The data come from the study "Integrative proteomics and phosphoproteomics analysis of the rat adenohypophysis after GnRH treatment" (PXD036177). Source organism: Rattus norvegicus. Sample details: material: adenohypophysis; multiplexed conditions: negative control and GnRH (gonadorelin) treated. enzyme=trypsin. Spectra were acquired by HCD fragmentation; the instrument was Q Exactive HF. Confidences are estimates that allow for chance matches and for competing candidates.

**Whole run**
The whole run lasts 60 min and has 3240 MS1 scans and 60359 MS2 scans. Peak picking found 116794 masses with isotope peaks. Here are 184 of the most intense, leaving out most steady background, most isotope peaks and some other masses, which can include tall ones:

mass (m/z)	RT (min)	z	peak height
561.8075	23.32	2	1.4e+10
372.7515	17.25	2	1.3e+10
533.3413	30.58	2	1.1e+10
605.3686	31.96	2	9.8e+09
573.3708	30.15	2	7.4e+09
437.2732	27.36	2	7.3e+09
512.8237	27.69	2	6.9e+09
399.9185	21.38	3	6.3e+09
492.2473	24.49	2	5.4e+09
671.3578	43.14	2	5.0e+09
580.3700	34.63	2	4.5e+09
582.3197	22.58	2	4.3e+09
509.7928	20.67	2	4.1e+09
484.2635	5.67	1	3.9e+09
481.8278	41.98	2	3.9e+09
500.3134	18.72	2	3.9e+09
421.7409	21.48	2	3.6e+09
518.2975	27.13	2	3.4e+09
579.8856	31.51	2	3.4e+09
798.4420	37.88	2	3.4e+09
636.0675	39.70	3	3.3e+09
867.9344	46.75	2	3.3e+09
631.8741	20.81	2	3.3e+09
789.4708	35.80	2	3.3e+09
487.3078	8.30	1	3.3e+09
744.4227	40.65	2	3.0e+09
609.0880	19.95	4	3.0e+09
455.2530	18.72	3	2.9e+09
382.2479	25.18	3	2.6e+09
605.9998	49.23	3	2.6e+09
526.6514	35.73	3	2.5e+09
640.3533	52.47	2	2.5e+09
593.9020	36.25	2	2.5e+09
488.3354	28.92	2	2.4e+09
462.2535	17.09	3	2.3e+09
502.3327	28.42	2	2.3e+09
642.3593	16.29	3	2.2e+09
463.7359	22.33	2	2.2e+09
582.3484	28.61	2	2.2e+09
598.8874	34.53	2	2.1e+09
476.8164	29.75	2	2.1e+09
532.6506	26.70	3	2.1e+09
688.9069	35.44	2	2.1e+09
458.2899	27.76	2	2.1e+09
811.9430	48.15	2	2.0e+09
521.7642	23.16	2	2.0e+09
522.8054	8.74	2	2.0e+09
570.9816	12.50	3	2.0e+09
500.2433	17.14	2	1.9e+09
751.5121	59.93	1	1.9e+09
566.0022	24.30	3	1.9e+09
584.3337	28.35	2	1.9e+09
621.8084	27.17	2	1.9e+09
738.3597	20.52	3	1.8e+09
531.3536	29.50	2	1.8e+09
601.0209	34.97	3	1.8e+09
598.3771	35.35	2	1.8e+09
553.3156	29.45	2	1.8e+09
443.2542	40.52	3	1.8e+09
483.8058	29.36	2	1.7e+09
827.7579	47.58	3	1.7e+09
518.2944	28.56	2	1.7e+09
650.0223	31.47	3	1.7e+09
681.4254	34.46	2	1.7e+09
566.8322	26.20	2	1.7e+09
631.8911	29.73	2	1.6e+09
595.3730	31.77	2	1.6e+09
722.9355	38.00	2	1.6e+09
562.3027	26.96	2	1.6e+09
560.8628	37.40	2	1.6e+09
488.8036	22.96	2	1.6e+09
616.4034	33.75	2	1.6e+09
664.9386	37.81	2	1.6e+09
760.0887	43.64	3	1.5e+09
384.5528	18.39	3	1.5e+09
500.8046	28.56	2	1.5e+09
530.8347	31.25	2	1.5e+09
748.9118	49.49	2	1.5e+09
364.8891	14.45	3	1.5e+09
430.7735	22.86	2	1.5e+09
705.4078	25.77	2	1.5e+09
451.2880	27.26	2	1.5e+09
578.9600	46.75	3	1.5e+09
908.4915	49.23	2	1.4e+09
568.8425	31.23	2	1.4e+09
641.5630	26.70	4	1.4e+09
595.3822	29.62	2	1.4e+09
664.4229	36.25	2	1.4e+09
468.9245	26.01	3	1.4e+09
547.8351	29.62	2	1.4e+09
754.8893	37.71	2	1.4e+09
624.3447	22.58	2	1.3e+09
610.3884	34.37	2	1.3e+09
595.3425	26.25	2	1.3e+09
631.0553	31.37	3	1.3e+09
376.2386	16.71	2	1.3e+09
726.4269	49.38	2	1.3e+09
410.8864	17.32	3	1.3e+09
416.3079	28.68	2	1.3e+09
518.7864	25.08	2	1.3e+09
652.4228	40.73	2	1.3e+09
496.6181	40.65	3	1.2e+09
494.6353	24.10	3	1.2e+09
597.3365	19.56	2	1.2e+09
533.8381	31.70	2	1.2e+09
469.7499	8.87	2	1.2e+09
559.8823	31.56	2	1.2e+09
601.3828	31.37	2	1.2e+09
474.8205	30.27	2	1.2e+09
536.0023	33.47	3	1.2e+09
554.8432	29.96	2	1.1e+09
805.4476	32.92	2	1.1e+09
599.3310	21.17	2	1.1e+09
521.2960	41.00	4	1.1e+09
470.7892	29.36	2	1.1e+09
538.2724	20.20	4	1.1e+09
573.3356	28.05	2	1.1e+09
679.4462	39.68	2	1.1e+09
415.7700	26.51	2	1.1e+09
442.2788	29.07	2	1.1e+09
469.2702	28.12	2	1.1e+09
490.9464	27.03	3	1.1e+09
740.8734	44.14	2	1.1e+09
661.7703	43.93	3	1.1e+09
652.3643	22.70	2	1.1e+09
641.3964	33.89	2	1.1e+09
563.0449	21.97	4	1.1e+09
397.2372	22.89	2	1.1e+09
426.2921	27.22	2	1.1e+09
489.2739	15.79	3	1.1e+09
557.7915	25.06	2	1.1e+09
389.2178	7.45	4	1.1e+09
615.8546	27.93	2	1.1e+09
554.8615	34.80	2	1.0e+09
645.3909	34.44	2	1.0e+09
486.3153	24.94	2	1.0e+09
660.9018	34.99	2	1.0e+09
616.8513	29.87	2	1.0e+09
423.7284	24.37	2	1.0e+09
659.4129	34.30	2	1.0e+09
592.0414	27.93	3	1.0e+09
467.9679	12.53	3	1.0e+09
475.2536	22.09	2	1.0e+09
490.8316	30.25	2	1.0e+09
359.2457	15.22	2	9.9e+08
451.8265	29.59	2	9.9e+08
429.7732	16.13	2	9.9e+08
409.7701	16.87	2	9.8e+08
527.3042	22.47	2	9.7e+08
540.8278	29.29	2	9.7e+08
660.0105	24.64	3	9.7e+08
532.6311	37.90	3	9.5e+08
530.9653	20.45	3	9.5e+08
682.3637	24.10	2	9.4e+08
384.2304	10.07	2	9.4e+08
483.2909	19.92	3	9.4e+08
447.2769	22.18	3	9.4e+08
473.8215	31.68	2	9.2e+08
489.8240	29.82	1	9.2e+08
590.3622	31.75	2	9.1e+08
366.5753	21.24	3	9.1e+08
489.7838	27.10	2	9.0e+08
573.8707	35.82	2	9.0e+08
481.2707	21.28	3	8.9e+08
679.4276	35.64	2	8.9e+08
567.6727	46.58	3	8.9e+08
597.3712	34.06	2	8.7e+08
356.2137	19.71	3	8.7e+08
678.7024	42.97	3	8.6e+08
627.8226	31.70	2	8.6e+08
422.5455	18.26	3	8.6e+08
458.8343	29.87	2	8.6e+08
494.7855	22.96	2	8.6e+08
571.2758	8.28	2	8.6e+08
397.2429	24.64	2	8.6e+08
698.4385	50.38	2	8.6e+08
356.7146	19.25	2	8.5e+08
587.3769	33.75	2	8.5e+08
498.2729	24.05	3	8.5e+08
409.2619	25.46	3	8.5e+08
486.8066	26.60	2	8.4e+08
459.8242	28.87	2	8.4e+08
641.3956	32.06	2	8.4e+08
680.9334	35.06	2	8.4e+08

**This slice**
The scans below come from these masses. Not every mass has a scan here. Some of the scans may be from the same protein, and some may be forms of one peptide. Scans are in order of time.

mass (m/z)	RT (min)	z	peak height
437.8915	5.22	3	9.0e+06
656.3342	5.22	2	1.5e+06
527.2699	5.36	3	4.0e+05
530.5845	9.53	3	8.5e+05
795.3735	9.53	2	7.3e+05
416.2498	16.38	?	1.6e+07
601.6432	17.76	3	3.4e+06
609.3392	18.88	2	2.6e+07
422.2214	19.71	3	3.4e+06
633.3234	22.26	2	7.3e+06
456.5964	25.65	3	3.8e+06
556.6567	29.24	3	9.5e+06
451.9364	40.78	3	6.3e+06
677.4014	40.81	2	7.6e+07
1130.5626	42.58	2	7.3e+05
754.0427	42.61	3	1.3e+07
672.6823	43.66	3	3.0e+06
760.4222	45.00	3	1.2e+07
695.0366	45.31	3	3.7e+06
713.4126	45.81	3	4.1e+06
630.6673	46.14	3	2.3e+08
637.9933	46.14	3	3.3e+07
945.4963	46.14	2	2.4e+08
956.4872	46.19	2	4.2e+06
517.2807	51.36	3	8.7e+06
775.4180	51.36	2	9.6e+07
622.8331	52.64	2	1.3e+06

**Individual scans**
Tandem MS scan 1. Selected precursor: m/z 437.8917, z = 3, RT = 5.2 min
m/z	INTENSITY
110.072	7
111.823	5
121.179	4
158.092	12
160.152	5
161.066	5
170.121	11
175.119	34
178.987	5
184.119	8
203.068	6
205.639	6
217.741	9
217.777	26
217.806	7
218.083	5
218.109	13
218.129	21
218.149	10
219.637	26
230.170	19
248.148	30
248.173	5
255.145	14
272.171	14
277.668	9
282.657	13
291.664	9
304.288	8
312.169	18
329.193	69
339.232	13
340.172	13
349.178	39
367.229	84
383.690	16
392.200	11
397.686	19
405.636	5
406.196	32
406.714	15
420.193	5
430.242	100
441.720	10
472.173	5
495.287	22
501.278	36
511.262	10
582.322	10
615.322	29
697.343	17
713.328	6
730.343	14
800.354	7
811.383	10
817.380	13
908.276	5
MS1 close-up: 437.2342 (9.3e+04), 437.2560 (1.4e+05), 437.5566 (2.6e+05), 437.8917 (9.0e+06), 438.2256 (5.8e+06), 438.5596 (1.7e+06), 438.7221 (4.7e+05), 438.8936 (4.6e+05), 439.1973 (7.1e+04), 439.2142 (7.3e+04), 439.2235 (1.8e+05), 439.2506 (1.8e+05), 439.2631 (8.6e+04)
Top hit: [+229.1629]-HAGSDNATGPR - 0.99
Protein: Vacuolar ATPase assembly protein VMA12 (Vma12, Q5BK13)
Matched peaks:
y4: 430.242
b1: 367.229
y3: 329.193
b5^2: 349.178
y5: 501.278
y1: 175.119
b6^2: 406.196
b3^2: 248.148
y6: 615.322
b2^2: 219.637
b3: 495.287
b6-17^2: 397.686
intact tag: 230.170
y3-17: 312.169
b5: 697.343
y7: 730.343
y2-17: 255.145
y2: 272.171
y8: 817.380
a1: 339.232
b4-18^2: 282.657
b5-18^2: 340.172
y1-17: 158.092
b6: 811.383
b4: 582.322
b7^2: 441.720
b4^2: 291.664
b1^2: 184.119
y8-17: 800.354
Imm-H: 110.072
y7-17: 713.328
internal SD: 203.068

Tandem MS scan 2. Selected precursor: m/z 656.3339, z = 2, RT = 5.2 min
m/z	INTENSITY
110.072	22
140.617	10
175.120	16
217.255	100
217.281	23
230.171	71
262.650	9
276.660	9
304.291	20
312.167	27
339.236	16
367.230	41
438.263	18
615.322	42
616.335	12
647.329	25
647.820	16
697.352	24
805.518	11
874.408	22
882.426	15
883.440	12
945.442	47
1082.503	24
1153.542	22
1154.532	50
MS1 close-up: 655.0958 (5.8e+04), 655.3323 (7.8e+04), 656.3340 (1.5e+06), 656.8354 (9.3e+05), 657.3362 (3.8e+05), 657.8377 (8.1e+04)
Same neutral mass as scan 1, at another charge and at about the same time. The peaks in common include that scan's b1, b5, y1 and y6.
Top hit: [+229.1629]-HAGSDNATGPR - 0.98
Protein: Vacuolar ATPase assembly protein VMA12 (Vma12, Q5BK13)
Matched peaks:
intact tag: 230.171
y10: 945.442
y6: 615.322
b1: 367.230
y3-17: 312.167
p-18^2: 647.329
b5: 697.352
Imm-H: 110.072
y9: 874.408
b2: 438.263
y1: 175.120
p-17^2: 647.820
a1: 339.236
b7: 882.426

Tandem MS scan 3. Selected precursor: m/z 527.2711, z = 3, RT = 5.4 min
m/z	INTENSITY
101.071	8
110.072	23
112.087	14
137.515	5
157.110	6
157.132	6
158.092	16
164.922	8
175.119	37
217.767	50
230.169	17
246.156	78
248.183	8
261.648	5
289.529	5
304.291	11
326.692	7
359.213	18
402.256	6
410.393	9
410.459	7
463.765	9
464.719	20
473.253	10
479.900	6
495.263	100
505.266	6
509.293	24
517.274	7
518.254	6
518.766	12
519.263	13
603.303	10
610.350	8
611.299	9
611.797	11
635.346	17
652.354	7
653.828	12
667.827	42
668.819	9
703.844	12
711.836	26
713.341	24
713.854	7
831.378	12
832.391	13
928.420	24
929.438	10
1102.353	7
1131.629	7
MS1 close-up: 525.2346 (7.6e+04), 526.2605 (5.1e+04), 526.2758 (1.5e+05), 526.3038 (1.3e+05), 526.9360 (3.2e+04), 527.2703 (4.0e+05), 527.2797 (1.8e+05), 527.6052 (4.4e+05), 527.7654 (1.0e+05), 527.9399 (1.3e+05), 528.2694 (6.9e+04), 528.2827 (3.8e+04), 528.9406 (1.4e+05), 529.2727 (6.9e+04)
Top hit: [+229.1629]-EHRPPC[+57.0215]AQEAR - 0.99
Protein: Sequestosome-1 (Sqstm1, O08623)
Matched peaks:
y2: 246.156
b9^2: 667.827
y1: 175.119
Imm-H: 110.072
y8^2: 464.719
b1: 359.213
intact tag: 230.169
b3-17: 635.346
y1-17: 158.092
Imm-R-17: 112.087
y7: 831.378
y10^2 isotope: 611.797
b8^2: 603.303
y10^2: 611.299
Imm-Q: 101.071
b3^2: 326.692
y1-18: 157.110

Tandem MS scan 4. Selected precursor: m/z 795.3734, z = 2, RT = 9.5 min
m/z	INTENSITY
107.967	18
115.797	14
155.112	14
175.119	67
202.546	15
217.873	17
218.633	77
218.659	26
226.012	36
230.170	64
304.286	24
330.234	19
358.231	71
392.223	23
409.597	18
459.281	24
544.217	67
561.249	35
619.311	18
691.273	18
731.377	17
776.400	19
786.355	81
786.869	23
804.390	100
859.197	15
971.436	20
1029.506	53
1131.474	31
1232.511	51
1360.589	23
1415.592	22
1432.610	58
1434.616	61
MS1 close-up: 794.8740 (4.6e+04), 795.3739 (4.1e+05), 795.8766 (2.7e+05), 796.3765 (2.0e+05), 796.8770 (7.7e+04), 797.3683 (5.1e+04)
Top hit: [+229.1629]-QTC[+57.0215]GQPQPC[+57.0215]ER - 0.99
Protein: Zinc finger CCCH-type antiviral protein 1 (Zc3hav1, Q8K3Y6)
Matched peaks:
b5: 804.390
y6: 786.355
b1: 358.231
y4-17: 544.217
y1: 175.119
intact tag: 230.170
b7: 1029.506
y10: 1232.511
y4: 561.249
y9: 1131.474
b2: 459.281
p-17^2: 786.869
y8: 971.436
a5: 776.400
a1: 330.234
b3: 619.311

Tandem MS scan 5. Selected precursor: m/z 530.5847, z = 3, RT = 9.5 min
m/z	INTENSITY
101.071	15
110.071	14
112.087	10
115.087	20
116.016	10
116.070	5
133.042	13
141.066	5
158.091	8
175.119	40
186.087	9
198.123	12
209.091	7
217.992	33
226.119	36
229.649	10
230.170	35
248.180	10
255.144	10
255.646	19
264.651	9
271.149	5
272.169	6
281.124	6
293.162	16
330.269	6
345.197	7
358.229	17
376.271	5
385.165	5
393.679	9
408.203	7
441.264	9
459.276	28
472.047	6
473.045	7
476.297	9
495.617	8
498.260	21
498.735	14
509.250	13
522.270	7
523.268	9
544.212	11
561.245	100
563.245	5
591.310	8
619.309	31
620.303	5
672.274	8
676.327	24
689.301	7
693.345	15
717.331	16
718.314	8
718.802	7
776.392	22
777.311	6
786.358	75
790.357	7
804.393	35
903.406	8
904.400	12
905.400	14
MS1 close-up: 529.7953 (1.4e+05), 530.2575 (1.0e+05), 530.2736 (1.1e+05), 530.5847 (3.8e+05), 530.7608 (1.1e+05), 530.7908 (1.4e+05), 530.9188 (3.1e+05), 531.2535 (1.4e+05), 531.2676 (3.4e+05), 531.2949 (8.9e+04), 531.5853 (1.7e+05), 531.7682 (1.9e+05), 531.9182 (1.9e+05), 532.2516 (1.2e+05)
The same neutral mass as scan 4, at another charge and at about the same time. Shared peaks include scan 4's b1, b2, b3, b5, y1, y4 and y6.
Top hit: [+229.1629]-QTC[+57.0215]GQPQPC[+57.0215]ER - 0.99
Protein: Zinc finger CCCH-type antiviral protein 1 (Zc3hav1, Q8K3Y6)
Matched peaks:
y4: 561.245
y6: 786.358
y1: 175.119
internal QP: 226.119
intact tag: 230.170
b5: 804.393
b3: 619.309
b2: 459.276
b4: 676.327
a5: 776.392
b1: 358.229
Imm-Q: 101.071
Imm-C(cam): 133.042
internal QP-28: 198.123
y4-17: 544.212
Imm-R-17: 112.087
b2-18: 441.264
internal GQ: 186.087
y6^2: 393.679
y5-17: 672.274
y1-17: 158.091
a3: 591.310
y5: 689.301
y4^2: 281.124
y6-17^2: 385.165

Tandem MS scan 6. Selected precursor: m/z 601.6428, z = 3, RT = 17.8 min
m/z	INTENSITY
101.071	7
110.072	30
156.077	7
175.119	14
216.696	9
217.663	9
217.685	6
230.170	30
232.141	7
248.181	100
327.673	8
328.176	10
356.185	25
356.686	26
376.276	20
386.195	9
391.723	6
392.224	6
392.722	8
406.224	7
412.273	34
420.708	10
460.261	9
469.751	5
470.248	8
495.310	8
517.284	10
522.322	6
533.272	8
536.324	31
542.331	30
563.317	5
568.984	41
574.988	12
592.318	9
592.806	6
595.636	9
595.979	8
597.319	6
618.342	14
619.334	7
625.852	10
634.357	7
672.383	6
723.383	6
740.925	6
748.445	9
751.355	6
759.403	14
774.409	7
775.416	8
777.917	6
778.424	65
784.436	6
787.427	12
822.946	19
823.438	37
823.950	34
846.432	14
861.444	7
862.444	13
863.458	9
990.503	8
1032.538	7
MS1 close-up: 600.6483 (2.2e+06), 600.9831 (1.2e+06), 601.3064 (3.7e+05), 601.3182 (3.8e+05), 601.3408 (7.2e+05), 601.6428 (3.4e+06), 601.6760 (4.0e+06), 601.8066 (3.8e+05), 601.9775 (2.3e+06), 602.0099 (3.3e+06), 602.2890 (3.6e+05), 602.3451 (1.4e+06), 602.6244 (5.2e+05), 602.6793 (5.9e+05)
Top hit: [+229.1629]-N[+0.9840]STHTSVSPAIESSR - 0.35 / another sequence or form - 0.65
Protein: Zinc finger CCCH-type antiviral protein 1 (Zc3hav1, Q8K3Y6), if the peptide is right
Matched peaks:
Imm-H: 110.072
intact tag: 230.170
y8: 846.432
y7: 759.403
y1: 175.119
b6-18^2: 420.708
p-18^3: 595.636
b5^2: 386.195
b7-18^2: 470.248
b3: 533.272
y10: 1032.538

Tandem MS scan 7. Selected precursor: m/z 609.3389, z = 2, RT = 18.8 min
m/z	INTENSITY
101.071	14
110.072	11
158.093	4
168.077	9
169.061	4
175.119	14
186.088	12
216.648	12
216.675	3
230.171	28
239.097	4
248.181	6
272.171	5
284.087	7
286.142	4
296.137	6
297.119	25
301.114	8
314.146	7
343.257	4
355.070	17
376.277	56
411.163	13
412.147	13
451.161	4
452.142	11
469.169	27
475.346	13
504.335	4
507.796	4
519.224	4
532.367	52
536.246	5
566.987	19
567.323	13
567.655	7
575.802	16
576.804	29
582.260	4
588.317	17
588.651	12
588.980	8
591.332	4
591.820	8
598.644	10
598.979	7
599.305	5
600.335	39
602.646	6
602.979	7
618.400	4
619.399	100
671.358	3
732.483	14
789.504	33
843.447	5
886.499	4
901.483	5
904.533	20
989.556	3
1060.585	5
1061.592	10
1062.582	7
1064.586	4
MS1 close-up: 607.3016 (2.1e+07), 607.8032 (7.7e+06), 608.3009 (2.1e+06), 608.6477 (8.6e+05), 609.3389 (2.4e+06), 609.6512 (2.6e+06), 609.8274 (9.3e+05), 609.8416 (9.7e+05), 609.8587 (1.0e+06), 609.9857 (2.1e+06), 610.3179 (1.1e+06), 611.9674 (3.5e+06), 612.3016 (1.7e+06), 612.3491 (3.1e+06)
Top hit: QGQDGLSGVK[+229.1629] - 0.99
Protein: Endoplasmic reticulum resident protein 29 (Erp29, P52555)
Matched peaks:
y4: 619.399
y1: 376.277
y3: 532.367
p-18^2: 600.335
y6: 789.504
intact tag: 230.171
b5-17: 469.169
b3-17: 297.119
y7: 904.533
y5: 732.483
a1: 101.071
y2: 475.346
b4-17: 412.147
b4-18: 411.163
b2: 186.088
b2-18: 168.077
internal GQD: 301.114
b3: 314.146
b3-18: 296.137
b2-17: 169.061
a2: 158.093
internal DGL: 286.142
y8-18^2: 507.796

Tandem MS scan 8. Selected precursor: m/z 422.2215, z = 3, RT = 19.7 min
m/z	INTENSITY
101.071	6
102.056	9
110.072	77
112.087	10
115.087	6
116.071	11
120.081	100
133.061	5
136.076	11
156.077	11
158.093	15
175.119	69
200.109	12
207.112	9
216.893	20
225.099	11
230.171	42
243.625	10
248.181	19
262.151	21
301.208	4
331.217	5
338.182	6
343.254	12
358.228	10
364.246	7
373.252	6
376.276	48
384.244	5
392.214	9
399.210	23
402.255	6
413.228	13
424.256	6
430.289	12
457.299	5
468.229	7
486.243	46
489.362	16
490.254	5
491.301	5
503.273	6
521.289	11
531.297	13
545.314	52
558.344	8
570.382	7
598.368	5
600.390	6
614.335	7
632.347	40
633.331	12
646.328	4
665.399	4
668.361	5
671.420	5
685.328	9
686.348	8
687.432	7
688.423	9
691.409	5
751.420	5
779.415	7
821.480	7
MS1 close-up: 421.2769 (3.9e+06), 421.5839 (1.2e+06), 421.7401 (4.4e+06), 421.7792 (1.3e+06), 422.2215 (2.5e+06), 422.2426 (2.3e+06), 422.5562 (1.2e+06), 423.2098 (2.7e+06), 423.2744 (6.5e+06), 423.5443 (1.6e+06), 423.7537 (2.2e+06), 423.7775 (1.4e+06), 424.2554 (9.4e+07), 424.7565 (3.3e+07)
Top hit: [+229.1629]-LSDSFSHSR - 0.99
Protein: Sequestosome-1 (Sqstm1, O08623)
Matched peaks:
Imm-F: 120.081
Imm-H: 110.072
y1: 175.119
b3: 545.314
y4: 486.243
intact tag: 230.171
b4: 632.347
y3: 399.210
y2: 262.151
y1-17: 158.093
b2: 430.289
y3^2: 200.109
b1: 343.254
internal SH: 225.099
y4^2: 243.625
Imm-R-17: 112.087
b4-18: 614.335
y4-18: 468.229
b5: 779.415
a5: 751.420

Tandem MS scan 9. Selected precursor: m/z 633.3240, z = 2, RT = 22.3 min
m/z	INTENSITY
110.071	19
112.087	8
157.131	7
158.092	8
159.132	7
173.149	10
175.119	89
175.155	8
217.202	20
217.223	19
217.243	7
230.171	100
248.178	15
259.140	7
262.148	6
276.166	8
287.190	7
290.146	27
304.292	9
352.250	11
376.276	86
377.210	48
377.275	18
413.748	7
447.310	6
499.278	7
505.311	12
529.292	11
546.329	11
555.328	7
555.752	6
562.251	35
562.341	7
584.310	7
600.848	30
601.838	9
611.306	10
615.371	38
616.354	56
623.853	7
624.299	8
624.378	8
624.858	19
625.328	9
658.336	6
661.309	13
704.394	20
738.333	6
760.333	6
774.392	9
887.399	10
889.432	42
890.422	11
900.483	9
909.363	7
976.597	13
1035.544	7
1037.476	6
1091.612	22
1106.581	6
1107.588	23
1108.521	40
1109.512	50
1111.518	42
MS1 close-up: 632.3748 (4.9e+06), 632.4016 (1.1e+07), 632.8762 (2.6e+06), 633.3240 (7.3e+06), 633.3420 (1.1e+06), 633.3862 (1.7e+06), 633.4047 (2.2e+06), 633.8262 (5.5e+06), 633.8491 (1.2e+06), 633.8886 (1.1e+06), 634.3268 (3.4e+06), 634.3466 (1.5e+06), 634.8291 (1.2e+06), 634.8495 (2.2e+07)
Top hit: [+229.1629]-GC[+57.0215]DVLDTTR - 0.99
Protein: Ring finger protein 213 (Rnf213, A0A8I6AKP6)
Matched peaks:
intact tag: 230.171
y1: 175.119
y3: 377.210
b6: 889.432
b3: 562.251
y6: 704.394
b4: 661.309
b5: 774.392
Imm-R-17: 112.087
y1-17: 158.092
y2: 276.166
y2-17: 259.140
b1: 287.190

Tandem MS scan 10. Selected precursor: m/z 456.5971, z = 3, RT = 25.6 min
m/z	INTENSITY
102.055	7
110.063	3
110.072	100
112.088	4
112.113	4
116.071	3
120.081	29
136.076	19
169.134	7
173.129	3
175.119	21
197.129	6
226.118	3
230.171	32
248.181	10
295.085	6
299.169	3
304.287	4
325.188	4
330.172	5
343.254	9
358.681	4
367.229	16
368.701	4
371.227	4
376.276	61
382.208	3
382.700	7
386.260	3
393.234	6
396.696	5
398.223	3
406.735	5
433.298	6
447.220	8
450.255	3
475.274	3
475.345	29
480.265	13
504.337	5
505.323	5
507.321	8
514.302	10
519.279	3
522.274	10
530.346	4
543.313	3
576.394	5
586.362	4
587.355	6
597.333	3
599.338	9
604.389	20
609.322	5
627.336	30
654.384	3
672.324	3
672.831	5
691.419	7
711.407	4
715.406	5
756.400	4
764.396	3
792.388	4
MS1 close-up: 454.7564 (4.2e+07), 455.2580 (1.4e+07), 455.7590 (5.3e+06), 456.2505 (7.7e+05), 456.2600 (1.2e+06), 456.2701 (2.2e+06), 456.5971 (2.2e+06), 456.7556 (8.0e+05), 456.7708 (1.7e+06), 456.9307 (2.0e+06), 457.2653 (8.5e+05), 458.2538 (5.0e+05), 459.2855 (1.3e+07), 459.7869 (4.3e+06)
Top hit: [+229.1629]-YSFHEVK[+229.1629] - 0.99
Protein: Ring finger protein 213 (Rnf213, A0A8I6AKP6)
Matched peaks:
Imm-H: 110.072
y1: 376.276
intact tag: 230.171
b3: 627.336
y2: 475.345
Imm-F: 120.081
y3: 604.389
Imm-Y: 136.076
b2: 480.265
a3: 599.338
b5^2: 447.220
Imm-E: 102.055
b4^2: 382.700
b1: 393.234
y3-17: 587.355
b3-18: 609.322
y4^2: 371.227
b4: 764.396

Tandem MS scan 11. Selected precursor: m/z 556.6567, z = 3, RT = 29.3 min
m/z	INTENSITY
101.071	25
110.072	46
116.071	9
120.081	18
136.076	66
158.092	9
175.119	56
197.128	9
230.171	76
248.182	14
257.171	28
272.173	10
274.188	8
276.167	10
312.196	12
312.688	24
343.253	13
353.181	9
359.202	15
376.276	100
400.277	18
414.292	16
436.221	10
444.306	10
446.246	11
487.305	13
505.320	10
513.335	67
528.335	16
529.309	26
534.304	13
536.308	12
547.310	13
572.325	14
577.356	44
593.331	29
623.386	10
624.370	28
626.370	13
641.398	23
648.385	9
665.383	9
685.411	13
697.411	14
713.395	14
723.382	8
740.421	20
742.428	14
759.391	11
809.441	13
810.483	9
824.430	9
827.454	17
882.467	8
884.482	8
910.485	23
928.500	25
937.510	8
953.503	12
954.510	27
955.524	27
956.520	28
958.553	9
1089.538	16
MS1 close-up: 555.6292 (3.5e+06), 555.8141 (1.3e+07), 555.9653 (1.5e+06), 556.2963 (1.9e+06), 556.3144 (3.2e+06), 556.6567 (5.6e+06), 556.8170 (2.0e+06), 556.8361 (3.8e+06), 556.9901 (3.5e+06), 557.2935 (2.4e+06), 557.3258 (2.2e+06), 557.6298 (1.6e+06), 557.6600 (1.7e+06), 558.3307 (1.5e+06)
Top hit: [+229.1629]-LAYYSTVQHK[+229.1629] - 0.99
Protein: 4'-phosphopantetheine phosphatase (Pank4, Q923S8)
Matched peaks:
y1: 376.276
intact tag: 230.171
y2: 513.335
Imm-Y: 136.076
Imm-H: 110.072
b3: 577.356
y3-17: 624.370
y2^2: 257.171
b6: 928.500
Imm-Q: 101.071
y3-17^2: 312.688
y3: 641.398
b6-18: 910.485
b4: 740.421
b5: 827.454
b2: 414.292
b1: 343.253
b5-18: 809.441
y3-18: 623.386

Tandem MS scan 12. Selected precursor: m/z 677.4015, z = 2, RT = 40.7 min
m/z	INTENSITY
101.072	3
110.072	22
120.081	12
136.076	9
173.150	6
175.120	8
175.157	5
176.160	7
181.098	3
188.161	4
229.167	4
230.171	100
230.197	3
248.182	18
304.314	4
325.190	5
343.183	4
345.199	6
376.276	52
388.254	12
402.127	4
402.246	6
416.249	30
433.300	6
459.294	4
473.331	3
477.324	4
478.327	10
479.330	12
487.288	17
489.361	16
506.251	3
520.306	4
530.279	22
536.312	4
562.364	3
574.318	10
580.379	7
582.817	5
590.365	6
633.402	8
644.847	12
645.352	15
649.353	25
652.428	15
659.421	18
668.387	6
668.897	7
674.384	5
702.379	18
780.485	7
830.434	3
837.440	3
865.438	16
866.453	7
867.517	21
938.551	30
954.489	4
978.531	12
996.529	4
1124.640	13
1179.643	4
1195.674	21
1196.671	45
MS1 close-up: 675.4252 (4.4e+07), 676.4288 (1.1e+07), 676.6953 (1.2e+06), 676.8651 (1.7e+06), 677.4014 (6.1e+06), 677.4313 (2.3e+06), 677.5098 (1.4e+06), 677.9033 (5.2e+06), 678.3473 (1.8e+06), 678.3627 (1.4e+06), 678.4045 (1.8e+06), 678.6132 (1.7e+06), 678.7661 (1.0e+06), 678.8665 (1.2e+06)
Top hit: [+229.1629]-WASQYLK[+229.1629] - 0.99
Protein: Endoplasmic reticulum resident protein 29 (Erp29, P52555)
Matched peaks:
intact tag: 230.171
y1: 376.276
y6: 938.551
b1: 416.249
y5: 867.517
b4: 702.379
b2: 487.288
b5: 865.438
y2: 489.361
y3: 652.428
a1: 388.254
b6: 978.531
b3: 574.318
Imm-Y: 136.076
p-17^2: 668.897
y4: 780.485
p-18^2: 668.387
a4: 674.384
a2: 459.294
Imm-Q: 101.072

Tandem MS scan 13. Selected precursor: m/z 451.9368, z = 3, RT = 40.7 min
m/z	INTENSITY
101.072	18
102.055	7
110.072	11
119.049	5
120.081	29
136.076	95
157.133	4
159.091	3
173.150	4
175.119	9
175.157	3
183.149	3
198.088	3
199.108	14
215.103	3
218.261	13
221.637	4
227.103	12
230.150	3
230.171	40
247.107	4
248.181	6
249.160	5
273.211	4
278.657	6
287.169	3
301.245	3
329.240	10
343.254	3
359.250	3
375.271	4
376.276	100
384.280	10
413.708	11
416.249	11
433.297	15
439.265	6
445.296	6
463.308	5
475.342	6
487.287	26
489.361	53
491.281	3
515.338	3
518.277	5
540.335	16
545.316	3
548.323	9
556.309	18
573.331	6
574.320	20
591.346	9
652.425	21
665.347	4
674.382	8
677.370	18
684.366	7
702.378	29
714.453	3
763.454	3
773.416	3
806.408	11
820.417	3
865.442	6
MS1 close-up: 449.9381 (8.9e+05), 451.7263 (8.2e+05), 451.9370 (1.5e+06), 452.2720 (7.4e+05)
The same neutral mass as scan 12, in a different charge state and at about the same time. Recurring here: that scan's b1, b2, b3, b4, b5, y1, y2 and y3.
Top hit: [+229.1629]-WASQYLK[+229.1629] - 0.99
Protein: Endoplasmic reticulum resident protein 29 (Erp29, P52555)
Matched peaks:
y1: 376.276
Imm-Y: 136.076
y2: 489.361
intact tag: 230.171
b4: 702.378
b2: 487.287
y3: 652.425
b3: 574.320
b3-18: 556.309
Imm-Q: 101.072
b1: 416.249
a4: 674.382
b4-18: 684.366
b5: 865.442
Imm-W: 159.091
y4-17: 763.454
y1-17: 359.250

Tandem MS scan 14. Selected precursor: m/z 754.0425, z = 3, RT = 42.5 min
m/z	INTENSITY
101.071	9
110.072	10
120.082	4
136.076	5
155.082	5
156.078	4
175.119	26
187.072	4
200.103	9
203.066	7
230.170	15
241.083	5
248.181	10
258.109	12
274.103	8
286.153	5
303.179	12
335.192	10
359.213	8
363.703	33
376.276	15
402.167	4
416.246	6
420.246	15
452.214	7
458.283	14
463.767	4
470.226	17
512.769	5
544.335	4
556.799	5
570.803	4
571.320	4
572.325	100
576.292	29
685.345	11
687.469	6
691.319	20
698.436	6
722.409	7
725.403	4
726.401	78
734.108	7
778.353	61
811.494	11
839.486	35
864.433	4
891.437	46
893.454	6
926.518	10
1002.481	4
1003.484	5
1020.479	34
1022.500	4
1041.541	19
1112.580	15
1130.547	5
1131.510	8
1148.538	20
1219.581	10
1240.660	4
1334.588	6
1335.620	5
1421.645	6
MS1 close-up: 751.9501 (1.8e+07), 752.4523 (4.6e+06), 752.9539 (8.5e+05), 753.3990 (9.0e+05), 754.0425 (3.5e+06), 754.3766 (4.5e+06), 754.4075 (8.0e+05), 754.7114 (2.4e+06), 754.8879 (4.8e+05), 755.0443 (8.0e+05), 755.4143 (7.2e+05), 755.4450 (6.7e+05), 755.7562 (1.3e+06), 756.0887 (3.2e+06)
Top hit: [+229.1629]-EVNPGLSDAQELSDC[+57.0215]LQR - 0.99
Protein: Chloride channel CLIC-like protein 1 (Clcc1, Q9WU61)
Matched peaks:
b3: 572.325
b5: 726.401
y6: 778.353
y7: 891.437
b6: 839.486
y8: 1020.479
y4: 576.292
y1: 175.119
y9: 1148.538
y5: 691.319
b8: 1041.541
internal PGLSD: 470.226
intact tag: 230.170
b9: 1112.580
b2: 458.283
internal QE: 258.109
y2: 303.179
a6: 811.494
b7: 926.518
y10: 1219.581
Imm-Q: 101.071
internal AQ: 200.103
b1: 359.213
internal SDA: 274.103
y9-17: 1131.510
internal SD: 203.066
y12: 1421.645
y11: 1334.588
internal PG: 155.082
y2-17: 286.153
a3: 544.335
internal DA: 187.072

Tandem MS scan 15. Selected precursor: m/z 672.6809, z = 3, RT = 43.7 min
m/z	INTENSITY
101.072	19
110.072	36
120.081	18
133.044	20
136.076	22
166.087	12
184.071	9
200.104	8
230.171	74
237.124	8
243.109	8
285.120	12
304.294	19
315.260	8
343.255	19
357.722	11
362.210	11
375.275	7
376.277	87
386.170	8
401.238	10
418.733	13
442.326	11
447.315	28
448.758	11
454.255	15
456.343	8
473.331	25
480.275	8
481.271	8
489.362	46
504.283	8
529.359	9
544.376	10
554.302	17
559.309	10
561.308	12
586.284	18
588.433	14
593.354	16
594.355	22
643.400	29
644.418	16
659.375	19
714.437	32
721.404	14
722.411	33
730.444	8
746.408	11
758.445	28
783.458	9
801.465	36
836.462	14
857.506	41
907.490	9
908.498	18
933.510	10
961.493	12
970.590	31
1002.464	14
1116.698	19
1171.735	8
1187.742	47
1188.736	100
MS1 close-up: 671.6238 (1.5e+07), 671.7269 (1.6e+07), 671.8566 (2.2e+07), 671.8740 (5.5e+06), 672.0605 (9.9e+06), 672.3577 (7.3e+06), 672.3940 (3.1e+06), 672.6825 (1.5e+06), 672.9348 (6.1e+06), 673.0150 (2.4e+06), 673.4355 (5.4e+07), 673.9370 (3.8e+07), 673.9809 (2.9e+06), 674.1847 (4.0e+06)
Top hit: [+229.1629]-LLTSHDC[+57.0215]DVLESELR - 0.90
Protein: Ring finger protein 213 (Rnf213, A0A8I6AKP6)
Matched peaks:
intact tag: 230.171
Imm-H: 110.072
Imm-C(cam): 133.044
b1: 343.255
b8^2: 586.284
b4: 644.418
b6^2: 448.758
y6: 746.408
a1: 315.260
b2: 456.343
y4: 504.283

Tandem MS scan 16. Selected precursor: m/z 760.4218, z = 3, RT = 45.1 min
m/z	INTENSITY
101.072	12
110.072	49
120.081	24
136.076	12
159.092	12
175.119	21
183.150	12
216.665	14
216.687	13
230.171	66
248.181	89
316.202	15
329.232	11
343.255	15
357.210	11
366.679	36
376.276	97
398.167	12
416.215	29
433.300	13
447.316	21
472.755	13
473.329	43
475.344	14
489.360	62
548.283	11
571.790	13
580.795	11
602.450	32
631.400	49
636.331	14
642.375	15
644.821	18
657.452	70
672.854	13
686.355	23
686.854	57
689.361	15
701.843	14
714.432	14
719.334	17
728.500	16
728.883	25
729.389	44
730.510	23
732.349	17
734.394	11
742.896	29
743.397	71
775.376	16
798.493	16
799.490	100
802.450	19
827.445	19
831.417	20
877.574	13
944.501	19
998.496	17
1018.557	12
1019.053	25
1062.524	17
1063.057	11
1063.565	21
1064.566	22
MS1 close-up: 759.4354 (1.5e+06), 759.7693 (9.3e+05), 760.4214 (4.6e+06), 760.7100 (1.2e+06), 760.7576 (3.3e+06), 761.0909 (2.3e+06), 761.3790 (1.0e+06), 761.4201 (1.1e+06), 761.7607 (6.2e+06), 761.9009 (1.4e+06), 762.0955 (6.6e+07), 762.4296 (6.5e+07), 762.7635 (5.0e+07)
Top hit: [+229.1629]-YSHDVLSEQNFQILK[+229.1629] - 0.99
Protein: Zinc finger CCCH-type antiviral protein 1 (Zc3hav1, Q8K3Y6)
Matched peaks:
y1: 376.276
intact tag: 230.171
y2: 489.360
Imm-H: 110.072
b4^2: 366.679
y3: 602.450
b5^2: 416.215
Imm-F: 120.081
y4: 730.510
b5: 831.417
b6: 944.501
b9^2: 644.821
b4: 732.349
b11^2: 775.376
b10^2: 701.843
b6^2: 472.755
b8-18^2: 571.790
y5: 877.574
Imm-Y: 136.076
Imm-Q: 101.072
b8^2: 580.795

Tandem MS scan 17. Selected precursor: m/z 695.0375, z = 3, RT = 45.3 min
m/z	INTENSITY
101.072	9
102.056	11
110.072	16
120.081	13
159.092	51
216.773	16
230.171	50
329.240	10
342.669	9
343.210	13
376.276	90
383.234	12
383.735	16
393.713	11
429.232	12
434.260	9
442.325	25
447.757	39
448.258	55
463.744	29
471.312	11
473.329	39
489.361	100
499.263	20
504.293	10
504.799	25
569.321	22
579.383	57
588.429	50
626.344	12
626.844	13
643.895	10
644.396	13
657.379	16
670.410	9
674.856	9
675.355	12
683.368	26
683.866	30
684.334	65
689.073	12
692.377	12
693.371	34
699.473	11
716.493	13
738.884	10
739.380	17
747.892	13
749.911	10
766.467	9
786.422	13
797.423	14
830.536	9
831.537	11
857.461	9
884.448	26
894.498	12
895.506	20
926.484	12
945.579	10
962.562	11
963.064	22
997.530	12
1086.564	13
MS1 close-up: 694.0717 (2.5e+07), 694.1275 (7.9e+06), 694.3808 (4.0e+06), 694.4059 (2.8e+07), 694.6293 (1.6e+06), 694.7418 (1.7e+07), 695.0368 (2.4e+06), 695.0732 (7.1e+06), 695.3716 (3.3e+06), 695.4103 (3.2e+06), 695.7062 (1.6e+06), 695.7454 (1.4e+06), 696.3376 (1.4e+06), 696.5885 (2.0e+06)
Top hit: [+229.1629]-AGLGEEASAALSIPEDAPR - 0.99
Protein: Receptor-type tyrosine-protein phosphatase S (Ptprs, Q64605)
Matched peaks:
y6: 684.334
intact tag: 230.171
y8: 884.448
y9^2: 499.263
b5: 657.379
y7: 797.423
b10: 1086.564
y3: 343.210
b6: 786.422
b8-18: 926.484
y9: 997.530
Imm-E: 102.056
b3: 471.312
y6^2: 342.669
b7: 857.461

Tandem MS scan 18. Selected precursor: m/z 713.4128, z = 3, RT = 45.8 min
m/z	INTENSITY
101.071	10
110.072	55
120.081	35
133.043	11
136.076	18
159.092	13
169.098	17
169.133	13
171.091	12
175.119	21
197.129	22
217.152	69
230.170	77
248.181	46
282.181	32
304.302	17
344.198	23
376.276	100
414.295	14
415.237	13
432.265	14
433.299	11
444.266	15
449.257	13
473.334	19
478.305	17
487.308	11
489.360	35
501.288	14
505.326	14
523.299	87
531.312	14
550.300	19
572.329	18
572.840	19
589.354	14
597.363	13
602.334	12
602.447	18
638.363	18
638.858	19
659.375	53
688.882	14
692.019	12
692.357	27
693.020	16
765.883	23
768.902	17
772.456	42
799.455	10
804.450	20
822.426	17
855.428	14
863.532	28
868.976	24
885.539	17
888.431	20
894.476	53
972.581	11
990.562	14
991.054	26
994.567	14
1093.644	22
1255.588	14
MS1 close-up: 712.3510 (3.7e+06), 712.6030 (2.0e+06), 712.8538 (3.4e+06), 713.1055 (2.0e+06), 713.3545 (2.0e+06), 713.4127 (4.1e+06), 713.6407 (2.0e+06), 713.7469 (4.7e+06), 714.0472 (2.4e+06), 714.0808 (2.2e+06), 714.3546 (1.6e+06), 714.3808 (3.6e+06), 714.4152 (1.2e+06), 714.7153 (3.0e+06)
Top hit: [+229.1629]-VDK[+229.1629]EDVMTC[+57.0215]LIK[+229.1629] - 0.99
Protein: 4'-phosphopantetheine phosphatase (Pank4, Q923S8)
Matched peaks:
y1: 376.276
b5^2: 523.299
intact tag: 230.170
y2: 489.360
y5: 863.532
y7: 1093.644
b6^2: 572.840
b7^2: 638.363
y3: 602.447
b9^2: 768.902
b2: 444.266
b8^2: 688.882
y5^2: 432.265
y6: 994.567
internal DK[+229.1629]E: 602.334
Imm-C(cam): 133.043

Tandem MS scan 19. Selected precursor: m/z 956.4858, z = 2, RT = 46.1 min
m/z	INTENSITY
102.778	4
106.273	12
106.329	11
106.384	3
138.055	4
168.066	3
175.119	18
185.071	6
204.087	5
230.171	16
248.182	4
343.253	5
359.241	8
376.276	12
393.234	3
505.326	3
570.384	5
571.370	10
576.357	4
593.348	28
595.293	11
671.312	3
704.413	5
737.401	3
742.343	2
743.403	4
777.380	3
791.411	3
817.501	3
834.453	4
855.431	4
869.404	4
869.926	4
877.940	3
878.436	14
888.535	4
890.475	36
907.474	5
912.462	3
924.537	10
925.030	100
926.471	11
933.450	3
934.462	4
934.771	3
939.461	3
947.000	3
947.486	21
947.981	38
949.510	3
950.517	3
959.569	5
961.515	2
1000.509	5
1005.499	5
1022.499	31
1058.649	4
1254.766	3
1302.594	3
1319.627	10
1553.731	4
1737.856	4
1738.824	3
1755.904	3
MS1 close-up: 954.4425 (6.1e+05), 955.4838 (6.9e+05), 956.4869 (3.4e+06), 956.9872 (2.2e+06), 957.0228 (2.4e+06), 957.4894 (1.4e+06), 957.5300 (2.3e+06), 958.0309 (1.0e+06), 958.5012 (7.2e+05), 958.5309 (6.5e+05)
Top hit: [+229.1629]-ILDQGEDFPASELAR and a sodium ion in place of a proton (+21.982 Da), position not fixed by the fragments - 0.90
Protein: Endoplasmic reticulum resident protein 29 (Erp29, P52555)
Matched peaks:
p-17^2: 947.981
y8: 890.475
b7: 1022.499
b3: 593.348
p-18^2: 947.486
y1: 175.119
intact tag: 230.171
y12: 1319.627
y3: 359.241
b6: 907.474
b1: 343.253
y9: 1005.499
b14: 1737.856
y7: 743.403
b12: 1553.731
y12-17: 1302.594

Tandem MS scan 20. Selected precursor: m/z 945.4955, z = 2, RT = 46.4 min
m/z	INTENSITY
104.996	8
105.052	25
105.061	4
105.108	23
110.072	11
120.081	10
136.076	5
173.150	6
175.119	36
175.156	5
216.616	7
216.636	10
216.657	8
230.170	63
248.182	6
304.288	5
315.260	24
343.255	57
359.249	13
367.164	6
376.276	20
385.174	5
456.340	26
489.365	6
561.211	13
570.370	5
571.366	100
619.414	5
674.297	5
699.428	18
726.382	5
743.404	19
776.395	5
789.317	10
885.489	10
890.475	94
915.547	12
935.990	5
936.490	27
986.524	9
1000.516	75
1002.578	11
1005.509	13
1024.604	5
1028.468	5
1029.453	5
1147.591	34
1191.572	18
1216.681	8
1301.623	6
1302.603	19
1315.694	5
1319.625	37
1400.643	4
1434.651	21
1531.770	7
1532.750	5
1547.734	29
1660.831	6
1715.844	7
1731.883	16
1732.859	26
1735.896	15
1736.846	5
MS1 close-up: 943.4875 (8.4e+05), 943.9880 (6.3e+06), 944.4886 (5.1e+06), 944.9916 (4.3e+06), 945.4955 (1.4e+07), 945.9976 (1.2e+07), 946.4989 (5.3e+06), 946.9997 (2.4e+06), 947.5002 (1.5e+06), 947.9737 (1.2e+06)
Relative to scan 19, this peptide measures about 21.98 Da lighter. The peaks in common include scan 19's b1, y1, y7, y8, y9 and y12. Moved by the same mass: scan 19's b3 to 571.366, b6 to 885.489, b7 to 1000.516, b12 to 1531.770.
Top hit: [+229.1629]-ILDQGEDFPASELAR - 0.99
Protein: Endoplasmic reticulum resident protein 29 (Erp29, P52555)
Matched peaks:
b3: 571.366
y8: 890.475
b7: 1000.516
intact tag: 230.170
b1: 343.255
y12: 1319.625
y1: 175.119
b8: 1147.591
y14: 1547.734
p-18^2: 936.490
b2: 456.340
a1: 315.260
y13: 1434.651
y7: 743.404
y12-17: 1302.603
b4: 699.428
y11: 1191.572
y9: 1005.509
Imm-F: 120.081
b6: 885.489
b12: 1531.770
y12-18: 1301.623
y7-17: 726.382
internal PASE: 385.174

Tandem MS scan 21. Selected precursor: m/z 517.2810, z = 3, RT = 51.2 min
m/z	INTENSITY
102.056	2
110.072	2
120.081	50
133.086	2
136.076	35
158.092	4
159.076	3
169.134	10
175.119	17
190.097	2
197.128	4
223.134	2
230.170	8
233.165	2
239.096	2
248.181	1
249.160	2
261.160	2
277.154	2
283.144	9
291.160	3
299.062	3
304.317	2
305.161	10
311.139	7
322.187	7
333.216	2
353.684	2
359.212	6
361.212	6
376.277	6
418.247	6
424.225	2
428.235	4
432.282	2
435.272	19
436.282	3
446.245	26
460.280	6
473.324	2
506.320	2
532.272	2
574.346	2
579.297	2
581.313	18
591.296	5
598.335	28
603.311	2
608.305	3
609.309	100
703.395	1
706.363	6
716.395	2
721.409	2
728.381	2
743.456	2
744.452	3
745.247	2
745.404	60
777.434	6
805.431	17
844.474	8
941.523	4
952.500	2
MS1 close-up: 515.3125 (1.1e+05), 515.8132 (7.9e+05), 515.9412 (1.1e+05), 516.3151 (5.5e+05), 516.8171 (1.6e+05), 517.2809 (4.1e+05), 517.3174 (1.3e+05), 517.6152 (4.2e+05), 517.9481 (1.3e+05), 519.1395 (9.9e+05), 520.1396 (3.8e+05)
Top hit: [+229.1629]-ESYPVFYLFR - 0.99
Protein: Endoplasmic reticulum resident protein 29 (Erp29, P52555)
Matched peaks:
b3: 609.309
y5: 745.404
Imm-F: 120.081
Imm-Y: 136.076
y4: 598.335
b2: 446.245
y3: 435.272
a3: 581.313
y1: 175.119
b5: 805.431
internal PV-28: 169.134
y2-17: 305.161
internal FY-28: 283.144
y6: 844.474
intact tag: 230.170
internal FY: 311.139
y2: 322.187
b1: 359.212
a2: 418.247
b4: 706.363
a5: 777.434
b3-18: 591.296
y1-17: 158.092
internal PV: 197.128
b2-18: 428.235
y7: 941.523
y4-17^2: 291.160
b6: 952.500
internal LF-28: 233.165
internal LF: 261.160
internal YL-28: 249.160
internal FYL: 424.225
y5-17: 728.381
Imm-E: 102.056
internal YL: 277.154
Further peaks fit a co-eluting peptide: [+229.1629]-YLQSLLAEVER (3+, m/z 517.30): b2 506.320, y4 532.272, y5 603.311, y6 716.395, b4 721.409

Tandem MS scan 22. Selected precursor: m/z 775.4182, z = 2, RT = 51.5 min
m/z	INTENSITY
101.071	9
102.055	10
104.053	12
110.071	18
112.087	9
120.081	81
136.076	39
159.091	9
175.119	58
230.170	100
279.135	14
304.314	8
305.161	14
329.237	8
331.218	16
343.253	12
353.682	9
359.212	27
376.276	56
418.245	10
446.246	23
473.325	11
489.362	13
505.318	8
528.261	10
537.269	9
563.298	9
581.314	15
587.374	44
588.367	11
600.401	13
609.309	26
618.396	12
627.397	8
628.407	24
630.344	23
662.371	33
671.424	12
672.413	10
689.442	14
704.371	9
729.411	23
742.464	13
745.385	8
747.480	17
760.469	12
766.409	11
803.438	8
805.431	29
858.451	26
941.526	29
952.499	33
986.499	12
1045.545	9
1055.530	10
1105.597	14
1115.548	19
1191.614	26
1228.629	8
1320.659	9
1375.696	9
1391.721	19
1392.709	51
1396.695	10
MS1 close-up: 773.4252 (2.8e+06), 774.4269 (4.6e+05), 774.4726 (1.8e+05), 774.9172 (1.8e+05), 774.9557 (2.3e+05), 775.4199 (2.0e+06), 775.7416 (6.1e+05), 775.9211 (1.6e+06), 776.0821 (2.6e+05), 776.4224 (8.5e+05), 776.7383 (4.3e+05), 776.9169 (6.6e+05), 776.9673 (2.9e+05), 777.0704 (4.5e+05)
The same neutral mass as scan 21, in a different charge state and at about the same time. Shared peaks include that scan's b1, b2, b3, b5, b6, y1 and y7.
Top hit: [+229.1629]-ESYPVFYLFR - 0.99
Protein: Endoplasmic reticulum resident protein 29 (Erp29, P52555)
Matched peaks:
intact tag: 230.170
Imm-F: 120.081
y1: 175.119
Imm-Y: 136.076
b6: 952.499
y7: 941.526
b5: 805.431
b1: 359.212
y9: 1191.614
b3: 609.309
b2: 446.246
b7: 1115.548
a1: 331.218
a3: 581.314
y2-17: 305.161
p-18^2: 766.409
Imm-E: 102.055
a2: 418.245
b9: 1375.696
Imm-R-17: 112.087
b8: 1228.629

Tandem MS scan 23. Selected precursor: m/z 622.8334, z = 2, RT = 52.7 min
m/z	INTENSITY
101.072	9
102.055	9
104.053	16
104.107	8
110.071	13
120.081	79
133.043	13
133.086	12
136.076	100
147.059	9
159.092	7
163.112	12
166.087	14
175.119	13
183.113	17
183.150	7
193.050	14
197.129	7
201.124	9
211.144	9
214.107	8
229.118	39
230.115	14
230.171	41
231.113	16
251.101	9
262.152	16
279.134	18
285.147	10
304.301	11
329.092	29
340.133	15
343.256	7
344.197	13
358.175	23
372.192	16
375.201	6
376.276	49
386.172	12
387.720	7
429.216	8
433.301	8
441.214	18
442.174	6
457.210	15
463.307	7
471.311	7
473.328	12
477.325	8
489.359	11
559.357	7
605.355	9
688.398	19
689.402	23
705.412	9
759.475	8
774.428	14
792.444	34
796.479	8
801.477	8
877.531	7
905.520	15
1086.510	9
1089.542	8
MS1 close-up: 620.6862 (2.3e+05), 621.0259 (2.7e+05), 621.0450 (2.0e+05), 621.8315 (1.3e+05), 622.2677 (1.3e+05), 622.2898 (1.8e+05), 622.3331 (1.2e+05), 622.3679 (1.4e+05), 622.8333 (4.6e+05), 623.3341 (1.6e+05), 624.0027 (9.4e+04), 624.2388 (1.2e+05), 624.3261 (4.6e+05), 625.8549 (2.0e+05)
Top hit: no peptide assigned

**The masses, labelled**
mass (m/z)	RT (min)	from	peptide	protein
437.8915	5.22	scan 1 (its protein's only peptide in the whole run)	[+229.1629]-HAGSDNATGPR	Vma12 (rests on one peptide)
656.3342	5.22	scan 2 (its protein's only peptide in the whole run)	[+229.1629]-HAGSDNATGPR	Vma12 (rests on one peptide)
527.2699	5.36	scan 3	[+229.1629]-EHRPPC[+57.0215]AQEAR	Sqstm1
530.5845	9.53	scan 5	[+229.1629]-QTC[+57.0215]GQPQPC[+57.0215]ER	Zc3hav1
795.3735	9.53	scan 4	[+229.1629]-QTC[+57.0215]GQPQPC[+57.0215]ER	Zc3hav1
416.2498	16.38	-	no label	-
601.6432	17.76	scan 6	[+229.1629]-N[+0.9840]STHTSVSPAIESSR (only a guess)	Zc3hav1, if the peptide is right
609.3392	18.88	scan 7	QGQDGLSGVK[+229.1629]	Erp29
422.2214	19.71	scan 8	[+229.1629]-LSDSFSHSR	Sqstm1
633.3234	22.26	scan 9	[+229.1629]-GC[+57.0215]DVLDTTR	Rnf213
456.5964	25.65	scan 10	[+229.1629]-YSFHEVK[+229.1629]	Rnf213
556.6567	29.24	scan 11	[+229.1629]-LAYYSTVQHK[+229.1629]	Pank4
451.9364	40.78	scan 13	[+229.1629]-WASQYLK[+229.1629]	Erp29
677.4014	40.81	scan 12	[+229.1629]-WASQYLK[+229.1629]	Erp29
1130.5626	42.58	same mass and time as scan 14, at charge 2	[+229.1629]-EVNPGLSDAQELSDC[+57.0215]LQR	Clcc1
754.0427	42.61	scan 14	[+229.1629]-EVNPGLSDAQELSDC[+57.0215]LQR	Clcc1
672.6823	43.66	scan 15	[+229.1629]-LLTSHDC[+57.0215]DVLESELR	Rnf213
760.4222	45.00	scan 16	[+229.1629]-YSHDVLSEQNFQILK[+229.1629]	Zc3hav1
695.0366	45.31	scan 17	[+229.1629]-AGLGEEASAALSIPEDAPR	Ptprs
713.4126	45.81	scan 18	[+229.1629]-VDK[+229.1629]EDVMTC[+57.0215]LIK[+229.1629]	Pank4
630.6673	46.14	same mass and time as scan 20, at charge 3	[+229.1629]-ILDQGEDFPASELAR	Erp29
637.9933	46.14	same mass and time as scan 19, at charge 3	[+229.1629]-ILDQGEDFPASELAR, carrying a sodium ion in place of a proton (+21.982 Da) at an undetermined site	Erp29
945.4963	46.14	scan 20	[+229.1629]-ILDQGEDFPASELAR	Erp29
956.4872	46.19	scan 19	[+229.1629]-ILDQGEDFPASELAR, carrying a sodium ion in place of a proton (+21.982 Da) at an undetermined site	Erp29
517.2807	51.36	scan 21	[+229.1629]-ESYPVFYLFR	Erp29
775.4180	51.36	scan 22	[+229.1629]-ESYPVFYLFR	Erp29
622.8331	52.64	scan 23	no label	-

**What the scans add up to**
- Scans 3 and 8: 2 peptides of Sequestosome-1 (Sqstm1, O08623). These scans cover residues 106-116 and 172-180 of its 439 residues.
- Scans 4, 5 and 16: 2 peptides of Zinc finger CCCH-type antiviral protein 1 (Zc3hav1, Q8K3Y6). These scans cover residues 108-122 and 160-170 of its 776 residues. Scan 6 may belong here too.
- Scans 7, 12, 13, 19, 20, 21 and 22: 4 peptides of Endoplasmic reticulum resident protein 29 (Erp29, P52555). These scans cover residues 113-122, 183-192, 198-204 and 209-223 of its 260 residues.
- Scans 9, 10 and 15: 3 peptides of Ring finger protein 213 (Rnf213, A0A8I6AKP6). These scans cover residues 3293-3307, 3485-3493 and 4101-4107 of its 5158 residues.
- Scans 11 and 18: 2 peptides of 4'-phosphopantetheine phosphatase (Pank4, Q923S8). These scans cover residues 48-57 and 142-153 of its 773 residues.